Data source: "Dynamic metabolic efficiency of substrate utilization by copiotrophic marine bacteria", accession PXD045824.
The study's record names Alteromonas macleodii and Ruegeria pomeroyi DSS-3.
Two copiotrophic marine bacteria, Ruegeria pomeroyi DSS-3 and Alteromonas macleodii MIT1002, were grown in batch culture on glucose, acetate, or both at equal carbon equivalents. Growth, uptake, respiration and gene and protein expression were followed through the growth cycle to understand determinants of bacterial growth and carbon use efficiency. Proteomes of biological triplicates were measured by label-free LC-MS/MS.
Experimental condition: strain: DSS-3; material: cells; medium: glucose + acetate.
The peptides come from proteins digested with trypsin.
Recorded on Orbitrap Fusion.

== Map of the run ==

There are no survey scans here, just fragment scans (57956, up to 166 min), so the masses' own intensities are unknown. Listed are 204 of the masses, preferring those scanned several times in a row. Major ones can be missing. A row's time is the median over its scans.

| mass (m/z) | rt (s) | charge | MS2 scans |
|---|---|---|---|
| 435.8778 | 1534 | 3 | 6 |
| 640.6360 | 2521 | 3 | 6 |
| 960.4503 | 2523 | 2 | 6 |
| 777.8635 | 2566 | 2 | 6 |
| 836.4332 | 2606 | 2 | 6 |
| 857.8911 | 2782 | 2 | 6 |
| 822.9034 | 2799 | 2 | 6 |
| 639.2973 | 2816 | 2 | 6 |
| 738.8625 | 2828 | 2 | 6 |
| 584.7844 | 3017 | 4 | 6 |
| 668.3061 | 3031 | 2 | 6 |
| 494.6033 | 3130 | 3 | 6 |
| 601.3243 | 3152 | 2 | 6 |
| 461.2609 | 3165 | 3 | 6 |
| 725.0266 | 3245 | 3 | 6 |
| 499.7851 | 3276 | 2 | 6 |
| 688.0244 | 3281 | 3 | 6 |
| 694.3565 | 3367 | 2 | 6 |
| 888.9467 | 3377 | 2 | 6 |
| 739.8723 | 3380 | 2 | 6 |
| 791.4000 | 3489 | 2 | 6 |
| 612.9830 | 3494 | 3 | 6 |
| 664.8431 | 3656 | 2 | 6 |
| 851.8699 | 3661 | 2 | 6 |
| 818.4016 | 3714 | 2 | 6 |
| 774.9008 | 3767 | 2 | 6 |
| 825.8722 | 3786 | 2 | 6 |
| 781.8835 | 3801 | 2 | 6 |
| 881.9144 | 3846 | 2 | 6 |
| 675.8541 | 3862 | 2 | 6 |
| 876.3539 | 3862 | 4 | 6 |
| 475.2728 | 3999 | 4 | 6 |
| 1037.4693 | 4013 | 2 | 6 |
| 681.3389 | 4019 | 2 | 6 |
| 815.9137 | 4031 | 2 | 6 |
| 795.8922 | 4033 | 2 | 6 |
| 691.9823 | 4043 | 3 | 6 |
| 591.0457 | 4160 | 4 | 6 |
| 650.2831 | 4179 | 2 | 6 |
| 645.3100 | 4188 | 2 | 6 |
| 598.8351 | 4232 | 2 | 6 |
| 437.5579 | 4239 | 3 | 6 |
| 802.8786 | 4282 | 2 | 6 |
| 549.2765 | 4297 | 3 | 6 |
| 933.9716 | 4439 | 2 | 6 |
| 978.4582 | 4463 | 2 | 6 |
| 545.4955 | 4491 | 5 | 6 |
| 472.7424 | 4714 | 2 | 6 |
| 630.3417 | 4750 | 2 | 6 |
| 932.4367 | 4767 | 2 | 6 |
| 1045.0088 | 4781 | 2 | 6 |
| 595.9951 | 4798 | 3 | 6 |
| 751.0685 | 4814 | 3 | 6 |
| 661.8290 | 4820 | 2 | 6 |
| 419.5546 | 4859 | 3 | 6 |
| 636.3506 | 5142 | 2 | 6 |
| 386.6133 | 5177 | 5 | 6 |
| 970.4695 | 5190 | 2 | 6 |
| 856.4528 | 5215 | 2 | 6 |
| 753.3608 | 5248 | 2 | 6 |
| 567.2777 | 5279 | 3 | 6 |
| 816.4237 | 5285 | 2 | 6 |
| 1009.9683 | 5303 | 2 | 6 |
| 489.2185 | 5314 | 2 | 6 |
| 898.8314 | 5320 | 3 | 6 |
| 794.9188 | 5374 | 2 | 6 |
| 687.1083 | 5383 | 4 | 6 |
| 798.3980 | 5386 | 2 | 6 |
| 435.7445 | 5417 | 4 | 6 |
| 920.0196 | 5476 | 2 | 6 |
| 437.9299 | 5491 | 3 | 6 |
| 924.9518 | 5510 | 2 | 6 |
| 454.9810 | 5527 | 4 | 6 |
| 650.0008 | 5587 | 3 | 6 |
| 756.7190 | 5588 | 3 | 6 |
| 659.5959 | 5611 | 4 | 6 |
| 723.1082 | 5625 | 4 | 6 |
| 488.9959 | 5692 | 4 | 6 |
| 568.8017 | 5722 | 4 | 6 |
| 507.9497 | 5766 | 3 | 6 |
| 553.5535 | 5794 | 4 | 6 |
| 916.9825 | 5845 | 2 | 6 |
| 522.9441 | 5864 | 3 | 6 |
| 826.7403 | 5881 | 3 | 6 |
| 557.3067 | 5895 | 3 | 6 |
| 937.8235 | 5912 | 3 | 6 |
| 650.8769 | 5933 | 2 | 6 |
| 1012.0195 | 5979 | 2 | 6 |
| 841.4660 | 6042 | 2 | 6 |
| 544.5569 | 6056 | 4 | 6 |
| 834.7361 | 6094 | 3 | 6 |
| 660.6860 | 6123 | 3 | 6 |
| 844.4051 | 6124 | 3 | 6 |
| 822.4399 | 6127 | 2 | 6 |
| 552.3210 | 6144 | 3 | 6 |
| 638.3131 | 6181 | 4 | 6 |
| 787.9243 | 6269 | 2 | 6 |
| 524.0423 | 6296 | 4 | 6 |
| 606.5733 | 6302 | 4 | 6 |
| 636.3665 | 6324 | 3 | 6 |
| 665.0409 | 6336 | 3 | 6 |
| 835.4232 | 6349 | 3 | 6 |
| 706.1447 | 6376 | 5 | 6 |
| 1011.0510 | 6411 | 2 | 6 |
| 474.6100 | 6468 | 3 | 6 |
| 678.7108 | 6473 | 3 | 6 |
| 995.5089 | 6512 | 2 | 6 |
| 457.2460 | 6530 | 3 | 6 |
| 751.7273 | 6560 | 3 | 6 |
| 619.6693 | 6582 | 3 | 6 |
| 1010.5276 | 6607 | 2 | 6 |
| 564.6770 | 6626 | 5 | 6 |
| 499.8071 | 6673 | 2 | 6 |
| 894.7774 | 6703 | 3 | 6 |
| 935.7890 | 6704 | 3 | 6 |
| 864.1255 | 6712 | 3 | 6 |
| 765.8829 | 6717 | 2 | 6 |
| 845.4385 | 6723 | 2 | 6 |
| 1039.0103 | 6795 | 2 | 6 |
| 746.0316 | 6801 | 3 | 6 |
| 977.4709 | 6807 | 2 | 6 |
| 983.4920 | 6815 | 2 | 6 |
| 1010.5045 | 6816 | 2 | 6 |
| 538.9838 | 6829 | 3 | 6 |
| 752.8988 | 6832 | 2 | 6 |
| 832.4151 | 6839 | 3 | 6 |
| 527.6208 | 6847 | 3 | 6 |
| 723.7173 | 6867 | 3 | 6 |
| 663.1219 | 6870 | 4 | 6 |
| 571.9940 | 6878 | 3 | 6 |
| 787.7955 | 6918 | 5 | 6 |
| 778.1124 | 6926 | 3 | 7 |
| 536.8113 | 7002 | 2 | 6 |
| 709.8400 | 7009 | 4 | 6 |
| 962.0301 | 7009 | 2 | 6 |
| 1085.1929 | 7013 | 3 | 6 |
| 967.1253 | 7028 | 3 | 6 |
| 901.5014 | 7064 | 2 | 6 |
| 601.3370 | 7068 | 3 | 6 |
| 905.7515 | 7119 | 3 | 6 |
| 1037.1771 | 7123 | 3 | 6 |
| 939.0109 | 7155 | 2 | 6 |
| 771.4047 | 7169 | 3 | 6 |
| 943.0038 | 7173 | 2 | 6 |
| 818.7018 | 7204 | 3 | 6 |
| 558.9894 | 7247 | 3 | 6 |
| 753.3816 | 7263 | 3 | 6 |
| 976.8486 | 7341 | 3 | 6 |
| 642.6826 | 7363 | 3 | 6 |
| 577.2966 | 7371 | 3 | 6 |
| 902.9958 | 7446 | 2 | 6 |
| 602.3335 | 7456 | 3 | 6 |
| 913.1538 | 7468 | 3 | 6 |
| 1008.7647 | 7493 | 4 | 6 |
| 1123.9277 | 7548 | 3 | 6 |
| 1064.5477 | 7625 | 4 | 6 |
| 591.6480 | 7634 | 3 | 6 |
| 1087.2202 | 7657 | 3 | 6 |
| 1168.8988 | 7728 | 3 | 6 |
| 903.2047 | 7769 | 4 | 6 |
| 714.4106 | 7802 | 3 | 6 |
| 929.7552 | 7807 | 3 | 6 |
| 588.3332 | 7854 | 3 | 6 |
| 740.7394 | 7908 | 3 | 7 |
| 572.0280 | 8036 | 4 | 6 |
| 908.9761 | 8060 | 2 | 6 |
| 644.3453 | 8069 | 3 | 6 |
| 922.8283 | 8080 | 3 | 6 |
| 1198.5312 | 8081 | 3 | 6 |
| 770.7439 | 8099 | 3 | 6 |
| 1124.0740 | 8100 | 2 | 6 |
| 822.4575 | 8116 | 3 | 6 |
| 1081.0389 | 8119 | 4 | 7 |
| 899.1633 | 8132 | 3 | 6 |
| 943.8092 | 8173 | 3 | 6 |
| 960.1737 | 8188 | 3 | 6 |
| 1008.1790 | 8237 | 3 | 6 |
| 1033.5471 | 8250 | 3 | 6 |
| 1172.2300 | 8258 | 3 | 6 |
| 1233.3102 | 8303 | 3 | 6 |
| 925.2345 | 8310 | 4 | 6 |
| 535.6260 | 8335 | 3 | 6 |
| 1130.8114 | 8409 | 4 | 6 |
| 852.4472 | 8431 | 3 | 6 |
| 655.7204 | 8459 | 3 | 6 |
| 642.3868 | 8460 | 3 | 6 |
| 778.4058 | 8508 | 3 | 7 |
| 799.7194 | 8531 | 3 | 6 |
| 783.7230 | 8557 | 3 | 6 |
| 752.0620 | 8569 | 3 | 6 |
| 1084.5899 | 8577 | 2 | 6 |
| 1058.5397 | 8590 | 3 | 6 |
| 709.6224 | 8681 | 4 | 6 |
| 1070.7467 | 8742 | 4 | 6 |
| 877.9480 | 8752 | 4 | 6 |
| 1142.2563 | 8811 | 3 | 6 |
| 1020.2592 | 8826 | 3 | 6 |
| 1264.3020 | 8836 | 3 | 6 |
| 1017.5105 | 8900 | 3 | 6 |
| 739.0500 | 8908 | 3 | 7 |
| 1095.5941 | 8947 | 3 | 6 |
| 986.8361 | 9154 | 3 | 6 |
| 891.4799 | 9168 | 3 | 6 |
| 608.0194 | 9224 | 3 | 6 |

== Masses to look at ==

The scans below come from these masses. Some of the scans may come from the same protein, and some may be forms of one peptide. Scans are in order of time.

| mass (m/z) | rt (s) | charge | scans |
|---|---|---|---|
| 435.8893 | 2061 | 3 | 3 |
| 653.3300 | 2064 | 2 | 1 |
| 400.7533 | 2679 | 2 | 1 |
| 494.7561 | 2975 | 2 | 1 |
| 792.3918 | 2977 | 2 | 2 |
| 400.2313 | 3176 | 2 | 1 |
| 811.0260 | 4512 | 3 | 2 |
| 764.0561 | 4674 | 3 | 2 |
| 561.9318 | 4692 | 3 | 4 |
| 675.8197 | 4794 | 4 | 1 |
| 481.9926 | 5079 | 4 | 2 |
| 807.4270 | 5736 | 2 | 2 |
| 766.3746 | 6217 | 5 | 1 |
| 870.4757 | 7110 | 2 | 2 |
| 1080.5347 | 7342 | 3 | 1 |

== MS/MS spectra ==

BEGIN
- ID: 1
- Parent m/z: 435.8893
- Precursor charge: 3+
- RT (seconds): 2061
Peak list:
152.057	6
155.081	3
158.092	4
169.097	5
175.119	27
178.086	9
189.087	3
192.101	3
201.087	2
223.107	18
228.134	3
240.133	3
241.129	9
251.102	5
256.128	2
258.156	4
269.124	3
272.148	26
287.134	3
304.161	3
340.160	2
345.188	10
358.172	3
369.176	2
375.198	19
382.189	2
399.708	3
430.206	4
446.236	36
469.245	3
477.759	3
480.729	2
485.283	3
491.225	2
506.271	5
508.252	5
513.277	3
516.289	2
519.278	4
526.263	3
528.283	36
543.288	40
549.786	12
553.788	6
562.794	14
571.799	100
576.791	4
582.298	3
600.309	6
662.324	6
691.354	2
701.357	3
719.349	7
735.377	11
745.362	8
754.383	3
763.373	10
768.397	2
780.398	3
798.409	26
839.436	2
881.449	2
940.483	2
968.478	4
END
Explained peaks: 571.799: y(11)++; 543.288: y(5); 528.283: y(10)++; 446.236: y(4); 175.119: y(1); 272.148: y(5)++; 798.409: y(8); 375.198: y(3); 223.107: a(2); 562.794: y(11)-H2O++; 735.377: a(7); 345.188: internal STR; 763.373: b(7); 745.362: b(7)-H2O; 662.324: b(6); 508.252: b(4); 169.097: internal PA; 251.102: b(2); 258.156: internal TR; 158.092: y(1)-NH3; 519.278: y(10)-H2O++; 287.134: y(2)-NH3; 526.263: y(5)-NH3; 399.708: y(8)++; 469.245: y(9)-NH3++; 155.081: internal PG; 358.172: y(3)-NH3; 477.759: y(9)++; 304.161: y(2); 701.357: y(7); 189.087: internal ST; 240.133: internal PAA; 780.398: y(8)-H2O; 201.087: internal AE; 369.176: internal PAAE; 256.128: internal PGT; 491.225: b(4)-NH3; 382.189: b(7)++
Potential peptides:
  YSTRPGTPAAER	almost certain

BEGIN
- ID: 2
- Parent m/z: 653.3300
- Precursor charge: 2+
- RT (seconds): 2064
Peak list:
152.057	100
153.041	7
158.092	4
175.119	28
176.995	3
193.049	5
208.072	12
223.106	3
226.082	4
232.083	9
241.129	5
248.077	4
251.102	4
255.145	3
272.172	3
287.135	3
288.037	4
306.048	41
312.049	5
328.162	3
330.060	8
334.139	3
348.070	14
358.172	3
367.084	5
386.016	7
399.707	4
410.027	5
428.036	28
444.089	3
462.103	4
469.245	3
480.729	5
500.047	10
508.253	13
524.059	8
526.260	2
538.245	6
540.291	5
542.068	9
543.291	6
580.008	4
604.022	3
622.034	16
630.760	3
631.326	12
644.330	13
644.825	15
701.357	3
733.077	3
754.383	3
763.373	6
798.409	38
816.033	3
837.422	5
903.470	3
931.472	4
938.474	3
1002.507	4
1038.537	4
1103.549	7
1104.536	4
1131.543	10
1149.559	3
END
Same neutral mass as scan 1, at another charge and at about the same time. The peaks in common include that scan's b(2), b(4), b(7), y(1), y(5), y(7), y(8) and y(8)++.
Explained peaks: 798.409: y(8); 175.119: y(1); 644.825: p-NH3++; 508.253: b(4); 644.330: y(6); 1131.543: b(11); 1103.549: a(11); 543.291: y(5); 763.373: b(7); 251.102: b(2); 399.707: y(8)++; 931.472: b(9); 1002.507: b(10); 158.092: y(1)-NH3; 1038.537: y(10)-NH3; 223.106: a(2); 334.139: b(3)-H2O; 903.470: a(9); 358.172: y(3)-NH3; 287.135: y(2)-NH3; 469.245: y(9)-NH3++; 701.357: y(7); 526.260: y(5)-NH3
Potential peptides:
  YSTRPGTPAAER	almost certain

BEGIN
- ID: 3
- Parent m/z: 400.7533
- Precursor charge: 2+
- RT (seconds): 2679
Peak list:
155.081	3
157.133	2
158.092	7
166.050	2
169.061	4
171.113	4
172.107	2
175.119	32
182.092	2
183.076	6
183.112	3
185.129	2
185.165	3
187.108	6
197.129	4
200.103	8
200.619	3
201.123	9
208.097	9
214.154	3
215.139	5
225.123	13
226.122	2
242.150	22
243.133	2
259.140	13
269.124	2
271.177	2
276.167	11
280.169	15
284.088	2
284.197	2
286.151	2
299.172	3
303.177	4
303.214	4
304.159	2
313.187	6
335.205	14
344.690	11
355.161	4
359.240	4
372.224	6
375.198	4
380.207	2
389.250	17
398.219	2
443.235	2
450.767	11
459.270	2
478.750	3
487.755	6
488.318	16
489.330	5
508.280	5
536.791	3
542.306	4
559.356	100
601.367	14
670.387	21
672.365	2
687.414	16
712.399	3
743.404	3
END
Explained peaks: 559.356: y(5); 175.119: y(1); 242.150: b(2); 670.387: y(6)-NH3; 389.250: y(3); 488.318: y(4); 687.414: y(6); 335.205: y(6)-H2O++; 225.123: b(2)-NH3; 259.140: y(2)-NH3; 276.167: y(2); 200.103: internal QA; 158.092: y(1)-NH3; 313.187: b(3); 372.224: y(3)-NH3; 215.139: internal IT; 171.113: internal AV; 197.129: internal IT-H2O; 299.172: internal QAV; 214.154: a(2); 271.177: y(5)-H2O++; 284.197: internal AVI; 172.107: internal QA-CO
Potential peptides:
  LQAVITR	almost certain

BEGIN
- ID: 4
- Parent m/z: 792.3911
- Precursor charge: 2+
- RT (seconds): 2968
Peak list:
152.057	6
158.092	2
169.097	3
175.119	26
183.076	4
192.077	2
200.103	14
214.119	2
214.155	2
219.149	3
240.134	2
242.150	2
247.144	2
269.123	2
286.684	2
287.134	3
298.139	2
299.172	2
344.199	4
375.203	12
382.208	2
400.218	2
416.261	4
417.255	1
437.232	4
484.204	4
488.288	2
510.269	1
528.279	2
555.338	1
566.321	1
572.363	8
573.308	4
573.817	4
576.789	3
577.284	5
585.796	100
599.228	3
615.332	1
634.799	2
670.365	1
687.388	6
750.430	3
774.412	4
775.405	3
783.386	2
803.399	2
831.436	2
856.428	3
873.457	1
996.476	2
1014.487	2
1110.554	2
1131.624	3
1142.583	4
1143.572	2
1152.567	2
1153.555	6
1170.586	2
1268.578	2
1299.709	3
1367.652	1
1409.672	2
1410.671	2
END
Explained peaks: 585.796: y(10)++; 175.119: y(1); 200.103: b(2); 572.363: y(4); 687.388: y(5); 1153.555: y(10)-NH3; 577.284: y(10)-NH3++; 183.076: b(2)-NH3; 484.204: internal PAEAD; 416.261: y(3); 437.232: y(7)++; 169.097: internal PA; 576.789: y(10)-H2O++; 599.228: internal PAEADD; 856.428: y(7)-NH3; 1268.578: y(11)-NH3; 299.172: b(3); 158.092: y(1)-NH3; 783.386: p-H2O++; 298.139: internal PAE; 242.150: internal LQ; 1170.586: y(10); 634.799: y(11)-NH3++; 1410.671: b(13) isotope; 214.155: internal LQ-CO; 1409.672: b(13); 1152.567: y(10)-H2O; 873.457: y(7); 1367.652: y(12)-NH3; 670.365: y(5)-NH3; 555.338: y(4)-NH3
Potential peptides:
  AQVDPAEADDRLQR	almost certain

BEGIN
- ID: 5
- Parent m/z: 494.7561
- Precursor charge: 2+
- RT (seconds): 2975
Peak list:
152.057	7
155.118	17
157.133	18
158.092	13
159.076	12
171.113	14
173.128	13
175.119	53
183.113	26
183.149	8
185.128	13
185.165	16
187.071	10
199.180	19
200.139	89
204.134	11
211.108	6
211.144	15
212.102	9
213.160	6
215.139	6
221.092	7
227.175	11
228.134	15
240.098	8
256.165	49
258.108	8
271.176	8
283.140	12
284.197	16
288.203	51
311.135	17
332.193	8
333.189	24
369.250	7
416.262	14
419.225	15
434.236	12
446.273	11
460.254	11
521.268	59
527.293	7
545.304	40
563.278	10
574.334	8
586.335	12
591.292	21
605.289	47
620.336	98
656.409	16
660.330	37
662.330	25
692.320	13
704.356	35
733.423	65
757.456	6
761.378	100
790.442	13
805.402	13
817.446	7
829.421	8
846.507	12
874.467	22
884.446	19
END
Explained peaks: 761.378: y(6); 200.139: a(2); 175.119: y(1); 288.203: y(2); 545.304: y(4); 660.330: y(5); 874.467: y(7); 228.134: b(2); 416.262: y(3); 158.092: y(1)-NH3; 271.176: y(2)-NH3; 527.293: y(4)-H2O; 211.108: b(2)-NH3
Potential peptides:
  NLTDEQLR	almost certain

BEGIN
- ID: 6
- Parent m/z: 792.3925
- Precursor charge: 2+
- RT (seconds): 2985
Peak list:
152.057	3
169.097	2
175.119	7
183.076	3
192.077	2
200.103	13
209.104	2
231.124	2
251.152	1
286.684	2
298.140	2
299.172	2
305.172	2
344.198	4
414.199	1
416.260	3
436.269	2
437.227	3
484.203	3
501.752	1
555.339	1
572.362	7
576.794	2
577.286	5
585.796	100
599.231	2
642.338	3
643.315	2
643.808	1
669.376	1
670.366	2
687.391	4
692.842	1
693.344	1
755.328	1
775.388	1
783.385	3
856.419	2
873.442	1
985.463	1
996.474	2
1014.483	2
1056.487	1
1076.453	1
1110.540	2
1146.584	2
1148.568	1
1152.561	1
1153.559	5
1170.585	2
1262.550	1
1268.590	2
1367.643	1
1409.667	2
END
Same precursor as scan 4 and at about the same time. Recurring here: scan 4's y(1), y(3), y(4), y(5), y(7), y(7)++, y(10) and y(10)++.
Explained peaks: 585.796: y(10)++; 200.103: b(2); 175.119: y(1); 572.362: y(4); 1153.559: y(10)-NH3; 577.286: y(10)-NH3++; 687.391: y(5); 416.260: y(3); 437.227: y(7)++; 183.076: b(2)-NH3; 484.203: internal PAEAD; 783.385: p-H2O++; 599.231: internal PAEADD; 576.794: y(10)-H2O++; 856.419: y(7)-NH3; 298.140: internal PAE; 1268.590: y(11)-NH3; 643.315: y(11)++; 1170.585: y(10); 299.172: b(3); 169.097: internal PA; 670.366: y(5)-NH3; 1409.667: b(13); 985.463: y(8)-NH3; 414.199: b(4); 693.344: y(12)++ isotope; 873.442: y(7); 501.752: y(8)++; 692.842: y(12)++; 1367.643: y(12)-NH3; 555.339: y(4)-NH3; 1152.561: y(10)-H2O; 669.376: y(5)-H2O
Potential peptides:
  AQVDPAEADDRLQR	almost certain

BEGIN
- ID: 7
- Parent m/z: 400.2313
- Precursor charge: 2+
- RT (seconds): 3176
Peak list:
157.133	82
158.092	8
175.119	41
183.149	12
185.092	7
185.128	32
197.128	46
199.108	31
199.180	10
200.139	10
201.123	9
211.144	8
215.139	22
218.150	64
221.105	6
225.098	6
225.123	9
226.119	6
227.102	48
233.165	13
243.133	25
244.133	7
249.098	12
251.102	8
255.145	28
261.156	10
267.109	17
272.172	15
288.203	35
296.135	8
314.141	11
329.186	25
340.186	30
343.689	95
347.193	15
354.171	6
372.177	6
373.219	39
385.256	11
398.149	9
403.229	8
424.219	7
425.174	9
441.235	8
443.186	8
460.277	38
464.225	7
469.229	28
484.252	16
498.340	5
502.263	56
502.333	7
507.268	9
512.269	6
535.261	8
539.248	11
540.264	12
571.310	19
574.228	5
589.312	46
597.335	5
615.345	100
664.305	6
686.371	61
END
Explained peaks: 343.689: y(6)++; 218.150: y(2); 686.371: y(6); 460.277: y(4); 340.186: b(3); 469.229: internal PELE; 571.310: y(5)-H2O; 347.193: y(3); 540.264: internal PELEA; 183.149: a(2); 200.139: y(2)-H2O; 201.123: y(2)-NH3; 211.144: b(2); 372.177: internal ELE
Potential peptides:
  LPELEAK	more likely than not
  IPELEAK	less likely
I/L variants: identical fragment masses.

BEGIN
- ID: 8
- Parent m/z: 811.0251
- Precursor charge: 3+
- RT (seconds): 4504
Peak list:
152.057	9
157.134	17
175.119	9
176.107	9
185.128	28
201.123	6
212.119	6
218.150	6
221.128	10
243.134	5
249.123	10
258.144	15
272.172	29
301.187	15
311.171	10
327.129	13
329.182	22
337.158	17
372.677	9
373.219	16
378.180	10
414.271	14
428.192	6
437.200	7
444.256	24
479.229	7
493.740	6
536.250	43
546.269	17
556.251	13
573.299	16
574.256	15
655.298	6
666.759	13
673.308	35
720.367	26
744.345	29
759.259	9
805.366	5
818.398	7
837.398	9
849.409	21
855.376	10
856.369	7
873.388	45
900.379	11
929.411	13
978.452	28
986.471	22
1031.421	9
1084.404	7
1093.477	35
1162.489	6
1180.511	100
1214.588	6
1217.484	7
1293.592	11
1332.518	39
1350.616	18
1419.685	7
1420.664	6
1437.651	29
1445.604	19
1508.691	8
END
Explained peaks: 873.388: y(8); 536.250: y(5); 1332.518: b(12); 673.308: y(6); 744.345: y(7); 986.471: y(9); 1445.604: b(13); 546.269: a(5); 337.158: y(6)++; 574.256: b(5); 327.129: internal PND; 666.759: b(12)++; 929.411: y(17)++; 556.251: b(5)-H2O; 900.379: b(8); 221.128: a(2); 855.376: y(8)-H2O; 249.123: b(2); 378.180: y(3); 1031.421: b(9); 372.677: y(7)++; 437.200: b(4); 479.229: y(4); 856.369: y(8)-NH3; 1217.484: b(11); 493.740: y(9)++; 428.192: y(8)-H2O++; 201.123: y(2)-NH3; 655.298: y(6)-H2O; 218.150: y(2); 1214.588: y(11); 243.134: internal IE
Potential peptides:
  FTTSHPNDMADDLIEAHGTC[+57.0215]AK	almost certain
Likely interfering peptide: IASGLSDEEFEATPR [z=2] - 175.119: y(1); 185.128: b(2); 272.172: y(2); 329.182: b(4); 373.219: y(3); 444.256: y(4); 573.299: y(5); 720.367: y(6); 849.409: y(7); 978.452: y(8); 1093.477: y(9); 1180.511: y(10); 1293.592: y(11); 1350.616: y(12); 1437.651: y(13); 1508.691: y(14)

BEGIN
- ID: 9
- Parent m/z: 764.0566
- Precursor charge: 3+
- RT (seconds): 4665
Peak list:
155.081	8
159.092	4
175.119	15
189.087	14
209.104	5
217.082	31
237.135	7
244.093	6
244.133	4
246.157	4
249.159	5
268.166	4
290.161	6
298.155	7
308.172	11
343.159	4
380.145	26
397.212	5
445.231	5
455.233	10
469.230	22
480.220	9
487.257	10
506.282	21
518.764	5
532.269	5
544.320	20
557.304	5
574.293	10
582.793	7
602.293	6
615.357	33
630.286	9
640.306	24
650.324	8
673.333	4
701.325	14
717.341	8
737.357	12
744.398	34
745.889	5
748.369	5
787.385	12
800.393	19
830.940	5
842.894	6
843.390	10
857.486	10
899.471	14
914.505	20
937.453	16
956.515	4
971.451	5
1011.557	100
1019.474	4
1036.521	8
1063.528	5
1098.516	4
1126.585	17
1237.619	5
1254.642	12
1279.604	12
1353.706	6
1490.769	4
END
Explained peaks: 1011.557: y(10); 744.398: y(7); 615.357: y(6); 217.082: b(2); 380.145: b(3); 640.306: b(11)++; 469.230: b(8)++; 506.282: y(10)++; 914.505: y(9); 544.320: y(5); 800.393: b(7); 1126.585: y(11); 937.453: b(8); 175.119: y(1); 899.471: y(17)++; 189.087: a(2); 701.325: b(6); 1254.642: y(12); 1279.604: b(11); 308.172: internal HAV; 857.486: y(8); 630.286: b(5); 480.220: internal HVQD; 155.081: internal PG; 1036.521: b(9); 717.341: b(13)++; 582.793: b(10)++; 237.135: internal VH; 1353.706: y(13); 244.093: internal QD; 602.293: a(5); 209.104: internal HA; 830.940: y(16)++; 518.764: b(9)++; 1237.619: y(12)-NH3; 745.889: y(14)++; 445.231: internal HAVH; 246.157: y(2); 1490.769: y(14); 268.166: internal PGL; 343.159: internal VQD; 673.333: a(6)
Potential peptides:
  SEYLHAVHVQDPGLEAGQIAR	almost certain

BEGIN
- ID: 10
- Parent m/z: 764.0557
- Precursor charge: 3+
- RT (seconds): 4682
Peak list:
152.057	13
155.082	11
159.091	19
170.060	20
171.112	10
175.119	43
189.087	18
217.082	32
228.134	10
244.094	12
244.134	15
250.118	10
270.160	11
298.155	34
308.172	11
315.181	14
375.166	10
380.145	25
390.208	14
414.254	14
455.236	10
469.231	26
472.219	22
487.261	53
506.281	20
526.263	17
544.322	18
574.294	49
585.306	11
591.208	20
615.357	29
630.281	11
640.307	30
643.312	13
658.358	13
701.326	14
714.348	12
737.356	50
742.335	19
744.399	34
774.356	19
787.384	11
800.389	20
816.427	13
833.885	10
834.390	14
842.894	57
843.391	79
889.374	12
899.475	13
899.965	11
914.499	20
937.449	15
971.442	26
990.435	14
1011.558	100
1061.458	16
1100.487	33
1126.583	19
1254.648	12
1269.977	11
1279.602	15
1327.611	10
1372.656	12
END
Same precursor as scan 9 and at about the same time. Recurring here: scan 9's y(6), y(7), y(9), y(10), y(10)++, y(11), y(12) and y(17)++.
Explained peaks: 1011.558: y(10); 175.119: y(1); 744.399: y(7); 217.082: b(2); 640.307: b(11)++; 615.357: y(6); 469.231: b(8)++; 380.145: b(3); 506.281: y(10)++; 914.499: y(9); 800.389: b(7); 1126.583: y(11); 189.087: a(2); 544.322: y(5); 937.449: b(8); 1279.602: b(11); 701.326: b(6); 899.475: y(17)++; 1254.648: y(12); 308.172: internal HAV; 630.281: b(5)
Potential peptides:
  SEYLHAVHVQDPGLEAGQIAR	almost certain

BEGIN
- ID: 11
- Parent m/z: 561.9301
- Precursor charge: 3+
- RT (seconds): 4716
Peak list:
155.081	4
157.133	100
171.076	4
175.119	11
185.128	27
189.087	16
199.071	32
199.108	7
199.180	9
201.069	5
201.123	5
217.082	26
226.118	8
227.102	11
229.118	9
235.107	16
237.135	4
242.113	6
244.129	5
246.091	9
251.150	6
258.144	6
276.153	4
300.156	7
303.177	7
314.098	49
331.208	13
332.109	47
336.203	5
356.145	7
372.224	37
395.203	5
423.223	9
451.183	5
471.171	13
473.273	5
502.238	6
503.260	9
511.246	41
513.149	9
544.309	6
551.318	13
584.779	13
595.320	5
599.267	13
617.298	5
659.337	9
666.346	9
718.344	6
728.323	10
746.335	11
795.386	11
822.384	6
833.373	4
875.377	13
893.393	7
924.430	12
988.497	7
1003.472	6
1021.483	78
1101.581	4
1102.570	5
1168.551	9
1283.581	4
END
Explained peaks: 157.133: a(2); 1021.483: y(8); 314.098: internal DTD-H2O; 332.109: internal DTD; 511.246: y(8)++; 199.071: internal DT-H2O; 185.128: b(2); 217.082: internal DT; 189.087: internal DT-CO; 471.171: internal PEED; 599.267: internal PEEDK; 551.318: y(4); 584.779: y(9)++; 924.430: y(7); 795.386: y(6); 746.335: internal PEEDKF; 227.102: internal PE; 229.118: internal LD; 423.223: y(3); 666.346: y(5); 1168.551: y(9); 356.145: internal PEE; 199.108: internal PE-CO; 300.156: b(3); 502.238: y(8)-H2O++; 1003.472: y(8)-H2O; 258.144: y(2)-H2O; 201.123: internal LD-CO; 244.129: internal DK; 276.153: y(2); 1283.581: y(10)
Potential peptides:
  ALDTDFPEEDKFEK	almost certain
Likely interfering peptide: MNVVHLSELDATPGAK [z=3] - 246.091: b(2); 372.224: y(4); 473.273: y(5); 544.309: y(6); 659.337: y(7); 988.497: y(10); 1101.581: y(11)

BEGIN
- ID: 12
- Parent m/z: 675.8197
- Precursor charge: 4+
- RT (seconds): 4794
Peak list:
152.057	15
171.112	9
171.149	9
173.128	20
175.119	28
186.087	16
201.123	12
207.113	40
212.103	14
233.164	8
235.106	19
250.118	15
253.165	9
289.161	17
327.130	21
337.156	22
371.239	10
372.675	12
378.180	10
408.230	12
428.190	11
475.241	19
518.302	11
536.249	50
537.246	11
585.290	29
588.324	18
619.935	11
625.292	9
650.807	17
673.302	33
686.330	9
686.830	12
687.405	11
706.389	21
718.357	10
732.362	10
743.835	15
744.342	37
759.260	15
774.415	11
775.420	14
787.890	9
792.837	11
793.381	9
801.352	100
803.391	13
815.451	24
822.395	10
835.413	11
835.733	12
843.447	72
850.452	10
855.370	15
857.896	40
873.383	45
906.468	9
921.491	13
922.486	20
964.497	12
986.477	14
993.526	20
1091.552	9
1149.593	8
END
Compared with scan 8, the neutral mass is about 269.20 Da heavier. Recurring here: scan 8's y(3), y(5), y(6), y(6)++, y(7), y(7)++, y(8) and y(9). Moved by the same mass, divided by the ion's charge: scan 8's b(4) to 706.389 (b(6) here), b(5) to 843.447 (b(7) here), b(12)++ to 801.352 (b(14)++ here).
Explained peaks: 801.352: b(14)++; 843.447: b(7); 536.249: y(5); 873.383: y(8); 857.896: b(15)++; 744.342: y(7); 673.302: y(6); 585.290: b(10)++; 815.451: a(7); 337.156: y(6)++; 327.130: internal PND; 706.389: b(6); 922.486: b(8)-H2O; 650.807: b(11)++; 855.370: y(8)-H2O; 743.835: b(13)++; 986.477: y(9); 212.103: internal PN; 686.830: b(12)++ isotope; 372.675: y(7)++; 201.123: y(2)-NH3; 792.837: b(14)-NH3++; 428.190: y(8)-H2O++; 518.302: b(4); 619.935: y(17)+++; 378.180: y(3); 686.330: b(12)++; 253.165: b(2)-NH3
Potential peptides:
  IRFTTSHPNDMADDLIEAHGTC[+57.0215]AK	almost certain

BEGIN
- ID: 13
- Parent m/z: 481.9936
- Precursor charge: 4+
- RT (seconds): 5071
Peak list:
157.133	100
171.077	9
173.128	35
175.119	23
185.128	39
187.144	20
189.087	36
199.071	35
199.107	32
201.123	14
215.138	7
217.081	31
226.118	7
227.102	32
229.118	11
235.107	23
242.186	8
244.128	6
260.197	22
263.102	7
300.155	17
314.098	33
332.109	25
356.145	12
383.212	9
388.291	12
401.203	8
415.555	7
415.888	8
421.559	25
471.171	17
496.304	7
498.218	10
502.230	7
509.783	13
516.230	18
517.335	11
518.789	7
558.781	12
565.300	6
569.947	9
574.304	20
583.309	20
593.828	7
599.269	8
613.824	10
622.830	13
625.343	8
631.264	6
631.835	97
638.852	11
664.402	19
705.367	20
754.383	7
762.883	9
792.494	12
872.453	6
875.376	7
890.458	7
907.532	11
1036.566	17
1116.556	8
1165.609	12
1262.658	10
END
Relative to scan 11, the neutral mass is about 241.18 Da heavier. Recurring here: that scan's b(2) and b(3). Shifted by that mass: scan 11's y(2) to 517.335 (y(4) here), y(3) to 664.402 (y(5) here), y(4) to 792.494 (y(6) here), y(5) to 907.532 (y(7) here), y(6) to 1036.566 (y(8) here).
Explained peaks: 157.133: a(2); 631.835: y(10)++; 185.128: b(2); 189.087: internal DT-CO; 199.071: internal DT-H2O; 314.098: internal DTD-H2O; 227.102: internal PE; 199.107: internal PE-CO; 217.081: internal DT; 421.559: y(10)+++; 332.109: internal DTD; 235.107: internal DF-CO; 260.197: y(2); 583.309: y(9)++; 705.367: y(11)++; 574.304: y(9)-H2O++; 664.402: y(5); 516.230: b(5); 1036.566: y(8); 300.155: b(3); 471.171: internal PEED; 201.123: internal LD-CO; 622.830: y(10)-H2O++; 509.783: y(8)-H2O++; 792.494: y(6); 1165.609: y(9); 356.145: internal PEE; 388.291: y(3); 229.118: internal LD; 517.335: y(4); 907.532: y(7); 1262.658: y(10); 498.218: b(5)-H2O; 762.883: y(12)++; 242.186: y(2)-H2O; 401.203: b(4); 599.269: internal PEEDK; 263.102: internal DF; 518.789: y(8)++; 244.128: internal DK
Potential peptides:
  ALDTDFPEEDKFEKLK	almost certain

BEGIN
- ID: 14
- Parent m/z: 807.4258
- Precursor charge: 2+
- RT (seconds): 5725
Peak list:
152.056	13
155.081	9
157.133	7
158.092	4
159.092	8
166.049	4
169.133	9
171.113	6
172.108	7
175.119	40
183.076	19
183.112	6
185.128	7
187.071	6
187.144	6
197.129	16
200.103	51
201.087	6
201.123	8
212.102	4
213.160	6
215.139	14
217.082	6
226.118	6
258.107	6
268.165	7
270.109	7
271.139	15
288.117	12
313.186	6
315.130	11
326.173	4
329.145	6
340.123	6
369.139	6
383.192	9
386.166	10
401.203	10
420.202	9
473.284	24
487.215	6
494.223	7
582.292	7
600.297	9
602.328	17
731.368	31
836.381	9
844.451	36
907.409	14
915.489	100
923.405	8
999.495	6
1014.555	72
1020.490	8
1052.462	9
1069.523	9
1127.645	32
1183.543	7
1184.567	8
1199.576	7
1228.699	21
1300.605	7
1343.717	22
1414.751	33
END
Explained peaks: 915.489: y(9); 1014.555: y(10); 200.103: b(2); 175.119: y(1); 844.451: y(8); 1414.751: y(14); 1127.645: y(11); 731.368: y(7); 473.284: y(5); 1343.717: y(13); 1228.699: y(12); 183.076: b(2)-NH3; 602.328: y(6); 197.129: internal TL-H2O; 271.139: b(3); 215.139: internal TL; 288.117: internal ADT; 315.130: internal QAD; 386.166: b(4); 401.203: internal ADTL; 600.297: b(6); 582.292: b(6)-H2O; 157.133: internal AL-CO; 270.109: internal ADT-H2O; 185.128: internal AL; 172.108: a(2); 187.144: internal TL-CO; 187.071: internal AD; 201.087: internal EA; 213.160: internal LV; 171.113: internal VA; 369.139: b(4)-NH3; 487.215: b(5); 329.145: internal EAGA; 217.082: internal DT; 258.107: internal EAG; 158.092: y(1)-NH3
Potential peptides:
  AQADTLVALEEAGAVR	almost certain

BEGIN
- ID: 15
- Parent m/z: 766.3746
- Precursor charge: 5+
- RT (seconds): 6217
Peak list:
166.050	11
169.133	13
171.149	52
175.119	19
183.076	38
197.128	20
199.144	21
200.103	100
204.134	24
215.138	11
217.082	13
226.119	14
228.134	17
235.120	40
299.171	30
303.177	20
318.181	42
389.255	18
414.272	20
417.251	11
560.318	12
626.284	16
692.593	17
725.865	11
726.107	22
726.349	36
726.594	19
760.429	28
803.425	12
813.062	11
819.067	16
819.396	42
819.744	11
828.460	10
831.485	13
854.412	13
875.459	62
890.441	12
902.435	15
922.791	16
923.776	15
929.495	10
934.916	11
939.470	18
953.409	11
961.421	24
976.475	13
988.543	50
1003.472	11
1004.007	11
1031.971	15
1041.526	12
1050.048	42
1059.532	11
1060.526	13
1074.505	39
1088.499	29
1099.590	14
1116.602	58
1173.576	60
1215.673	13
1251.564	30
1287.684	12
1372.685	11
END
Explained peaks: no assignments
Potential peptides: no reliable match

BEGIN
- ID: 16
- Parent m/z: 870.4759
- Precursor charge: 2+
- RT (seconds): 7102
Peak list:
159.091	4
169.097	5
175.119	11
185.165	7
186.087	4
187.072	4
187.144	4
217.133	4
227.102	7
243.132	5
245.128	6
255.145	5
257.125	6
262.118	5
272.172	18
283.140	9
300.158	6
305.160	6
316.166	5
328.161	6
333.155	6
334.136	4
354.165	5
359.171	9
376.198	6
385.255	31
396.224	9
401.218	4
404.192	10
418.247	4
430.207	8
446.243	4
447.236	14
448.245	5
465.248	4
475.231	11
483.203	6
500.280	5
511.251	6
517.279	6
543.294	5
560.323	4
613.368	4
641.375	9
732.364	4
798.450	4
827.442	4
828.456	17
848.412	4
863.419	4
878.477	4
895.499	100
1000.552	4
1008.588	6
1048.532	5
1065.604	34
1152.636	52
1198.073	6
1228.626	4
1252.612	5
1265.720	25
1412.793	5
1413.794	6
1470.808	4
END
Explained peaks: 895.499: y(8); 1152.636: y(11); 1065.604: y(10); 385.255: y(3); 1265.720: y(12); 272.172: y(2); 447.236: a(6); 475.231: b(6); 175.119: y(1); 283.140: internal PGQ; 396.224: internal LPGQ; 328.161: b(5); 333.155: internal AGGF; 1008.588: y(9); 1413.794: y(13) isotope; 511.251: internal PGQLD; 257.125: internal AAGG; 500.280: y(4); 262.118: internal GGF; 255.145: y(2)-NH3; 1412.793: y(13); 186.087: internal GQ; 798.450: y(7); 613.368: y(5); 732.364: b(9); 827.442: b(10)-H2O; 878.477: y(8)-NH3
Potential peptides:
  AAAGGFLSGLPGQLDLPR	almost certain

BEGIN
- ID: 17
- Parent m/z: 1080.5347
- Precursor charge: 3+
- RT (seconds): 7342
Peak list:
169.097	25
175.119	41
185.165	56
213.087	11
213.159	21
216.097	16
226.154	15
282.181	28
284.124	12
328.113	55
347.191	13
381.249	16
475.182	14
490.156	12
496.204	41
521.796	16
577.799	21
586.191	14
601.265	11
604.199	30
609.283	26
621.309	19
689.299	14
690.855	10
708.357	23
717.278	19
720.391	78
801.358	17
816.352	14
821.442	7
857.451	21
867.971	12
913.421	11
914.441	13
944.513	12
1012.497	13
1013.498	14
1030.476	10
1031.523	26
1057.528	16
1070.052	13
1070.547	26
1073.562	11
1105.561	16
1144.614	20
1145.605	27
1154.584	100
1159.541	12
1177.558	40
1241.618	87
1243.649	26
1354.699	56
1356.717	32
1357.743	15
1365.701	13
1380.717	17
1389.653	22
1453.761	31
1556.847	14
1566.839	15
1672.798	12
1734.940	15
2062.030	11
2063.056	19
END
Explained peaks: 1154.584: b(11); 1241.618: b(12); 1354.699: b(13); 175.119: y(1); 577.799: b(11)++; 621.309: b(12)++; 1566.839: b(15)
Potential peptides:
  LGIDVGESVFHSIIVHC[+57.0215]ENNLPVQYEDR	about even

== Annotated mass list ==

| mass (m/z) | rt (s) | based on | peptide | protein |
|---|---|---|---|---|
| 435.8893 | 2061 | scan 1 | YSTRPGTPAAER | miaB |
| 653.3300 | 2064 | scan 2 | YSTRPGTPAAER | miaB |
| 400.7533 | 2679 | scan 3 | LQAVITR | miaB |
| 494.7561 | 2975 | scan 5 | NLTDEQLR | Renal dipeptidase family protein (Q5LTV1) |
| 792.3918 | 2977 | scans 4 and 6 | AQVDPAEADDRLQR | miaB |
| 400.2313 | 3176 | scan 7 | LPELEAK (I or L uncertain) | miaB |
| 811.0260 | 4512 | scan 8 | FTTSHPNDMADDLIEAHGTC[+57.0215]AK | miaB |
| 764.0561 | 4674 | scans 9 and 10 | SEYLHAVHVQDPGLEAGQIAR | miaB |
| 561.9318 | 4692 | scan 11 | ALDTDFPEEDKFEK | miaB |
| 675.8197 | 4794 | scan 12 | IRFTTSHPNDMADDLIEAHGTC[+57.0215]AK | miaB |
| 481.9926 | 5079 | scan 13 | ALDTDFPEEDKFEKLK | miaB |
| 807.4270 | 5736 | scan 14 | AQADTLVALEEAGAVR | Renal dipeptidase family protein (Q5LTV1) |
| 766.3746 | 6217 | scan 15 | not assigned | - |
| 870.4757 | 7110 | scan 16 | AAAGGFLSGLPGQLDLPR | Renal dipeptidase family protein (Q5LTV1) |
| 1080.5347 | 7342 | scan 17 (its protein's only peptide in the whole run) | LGIDVGESVFHSIIVHC[+57.0215]ENNLPVQYEDR (uncertain) | Histidine utilization repressor (A0A126Q6X6), if the peptide is right (rests on one peptide) |

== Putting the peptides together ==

- Scans 1, 2, 3, 4, 6, 7, 8, 9, 10, 11, 12 and 13: 9 peptides of tRNA-2-methylthio-N(6)-dimethylallyladenosine synthase (miaB, Q5LLM0). These scans cover residues 112-118, 125-140, 235-258, 339-371 and 403-423 of its 439 residues.
- Scans 5, 14 and 16: 3 peptides of Renal dipeptidase family protein (SPO1311, Q5LTV1). These scans cover residues 21-38, 87-102 and 232-239 of its 346 residues.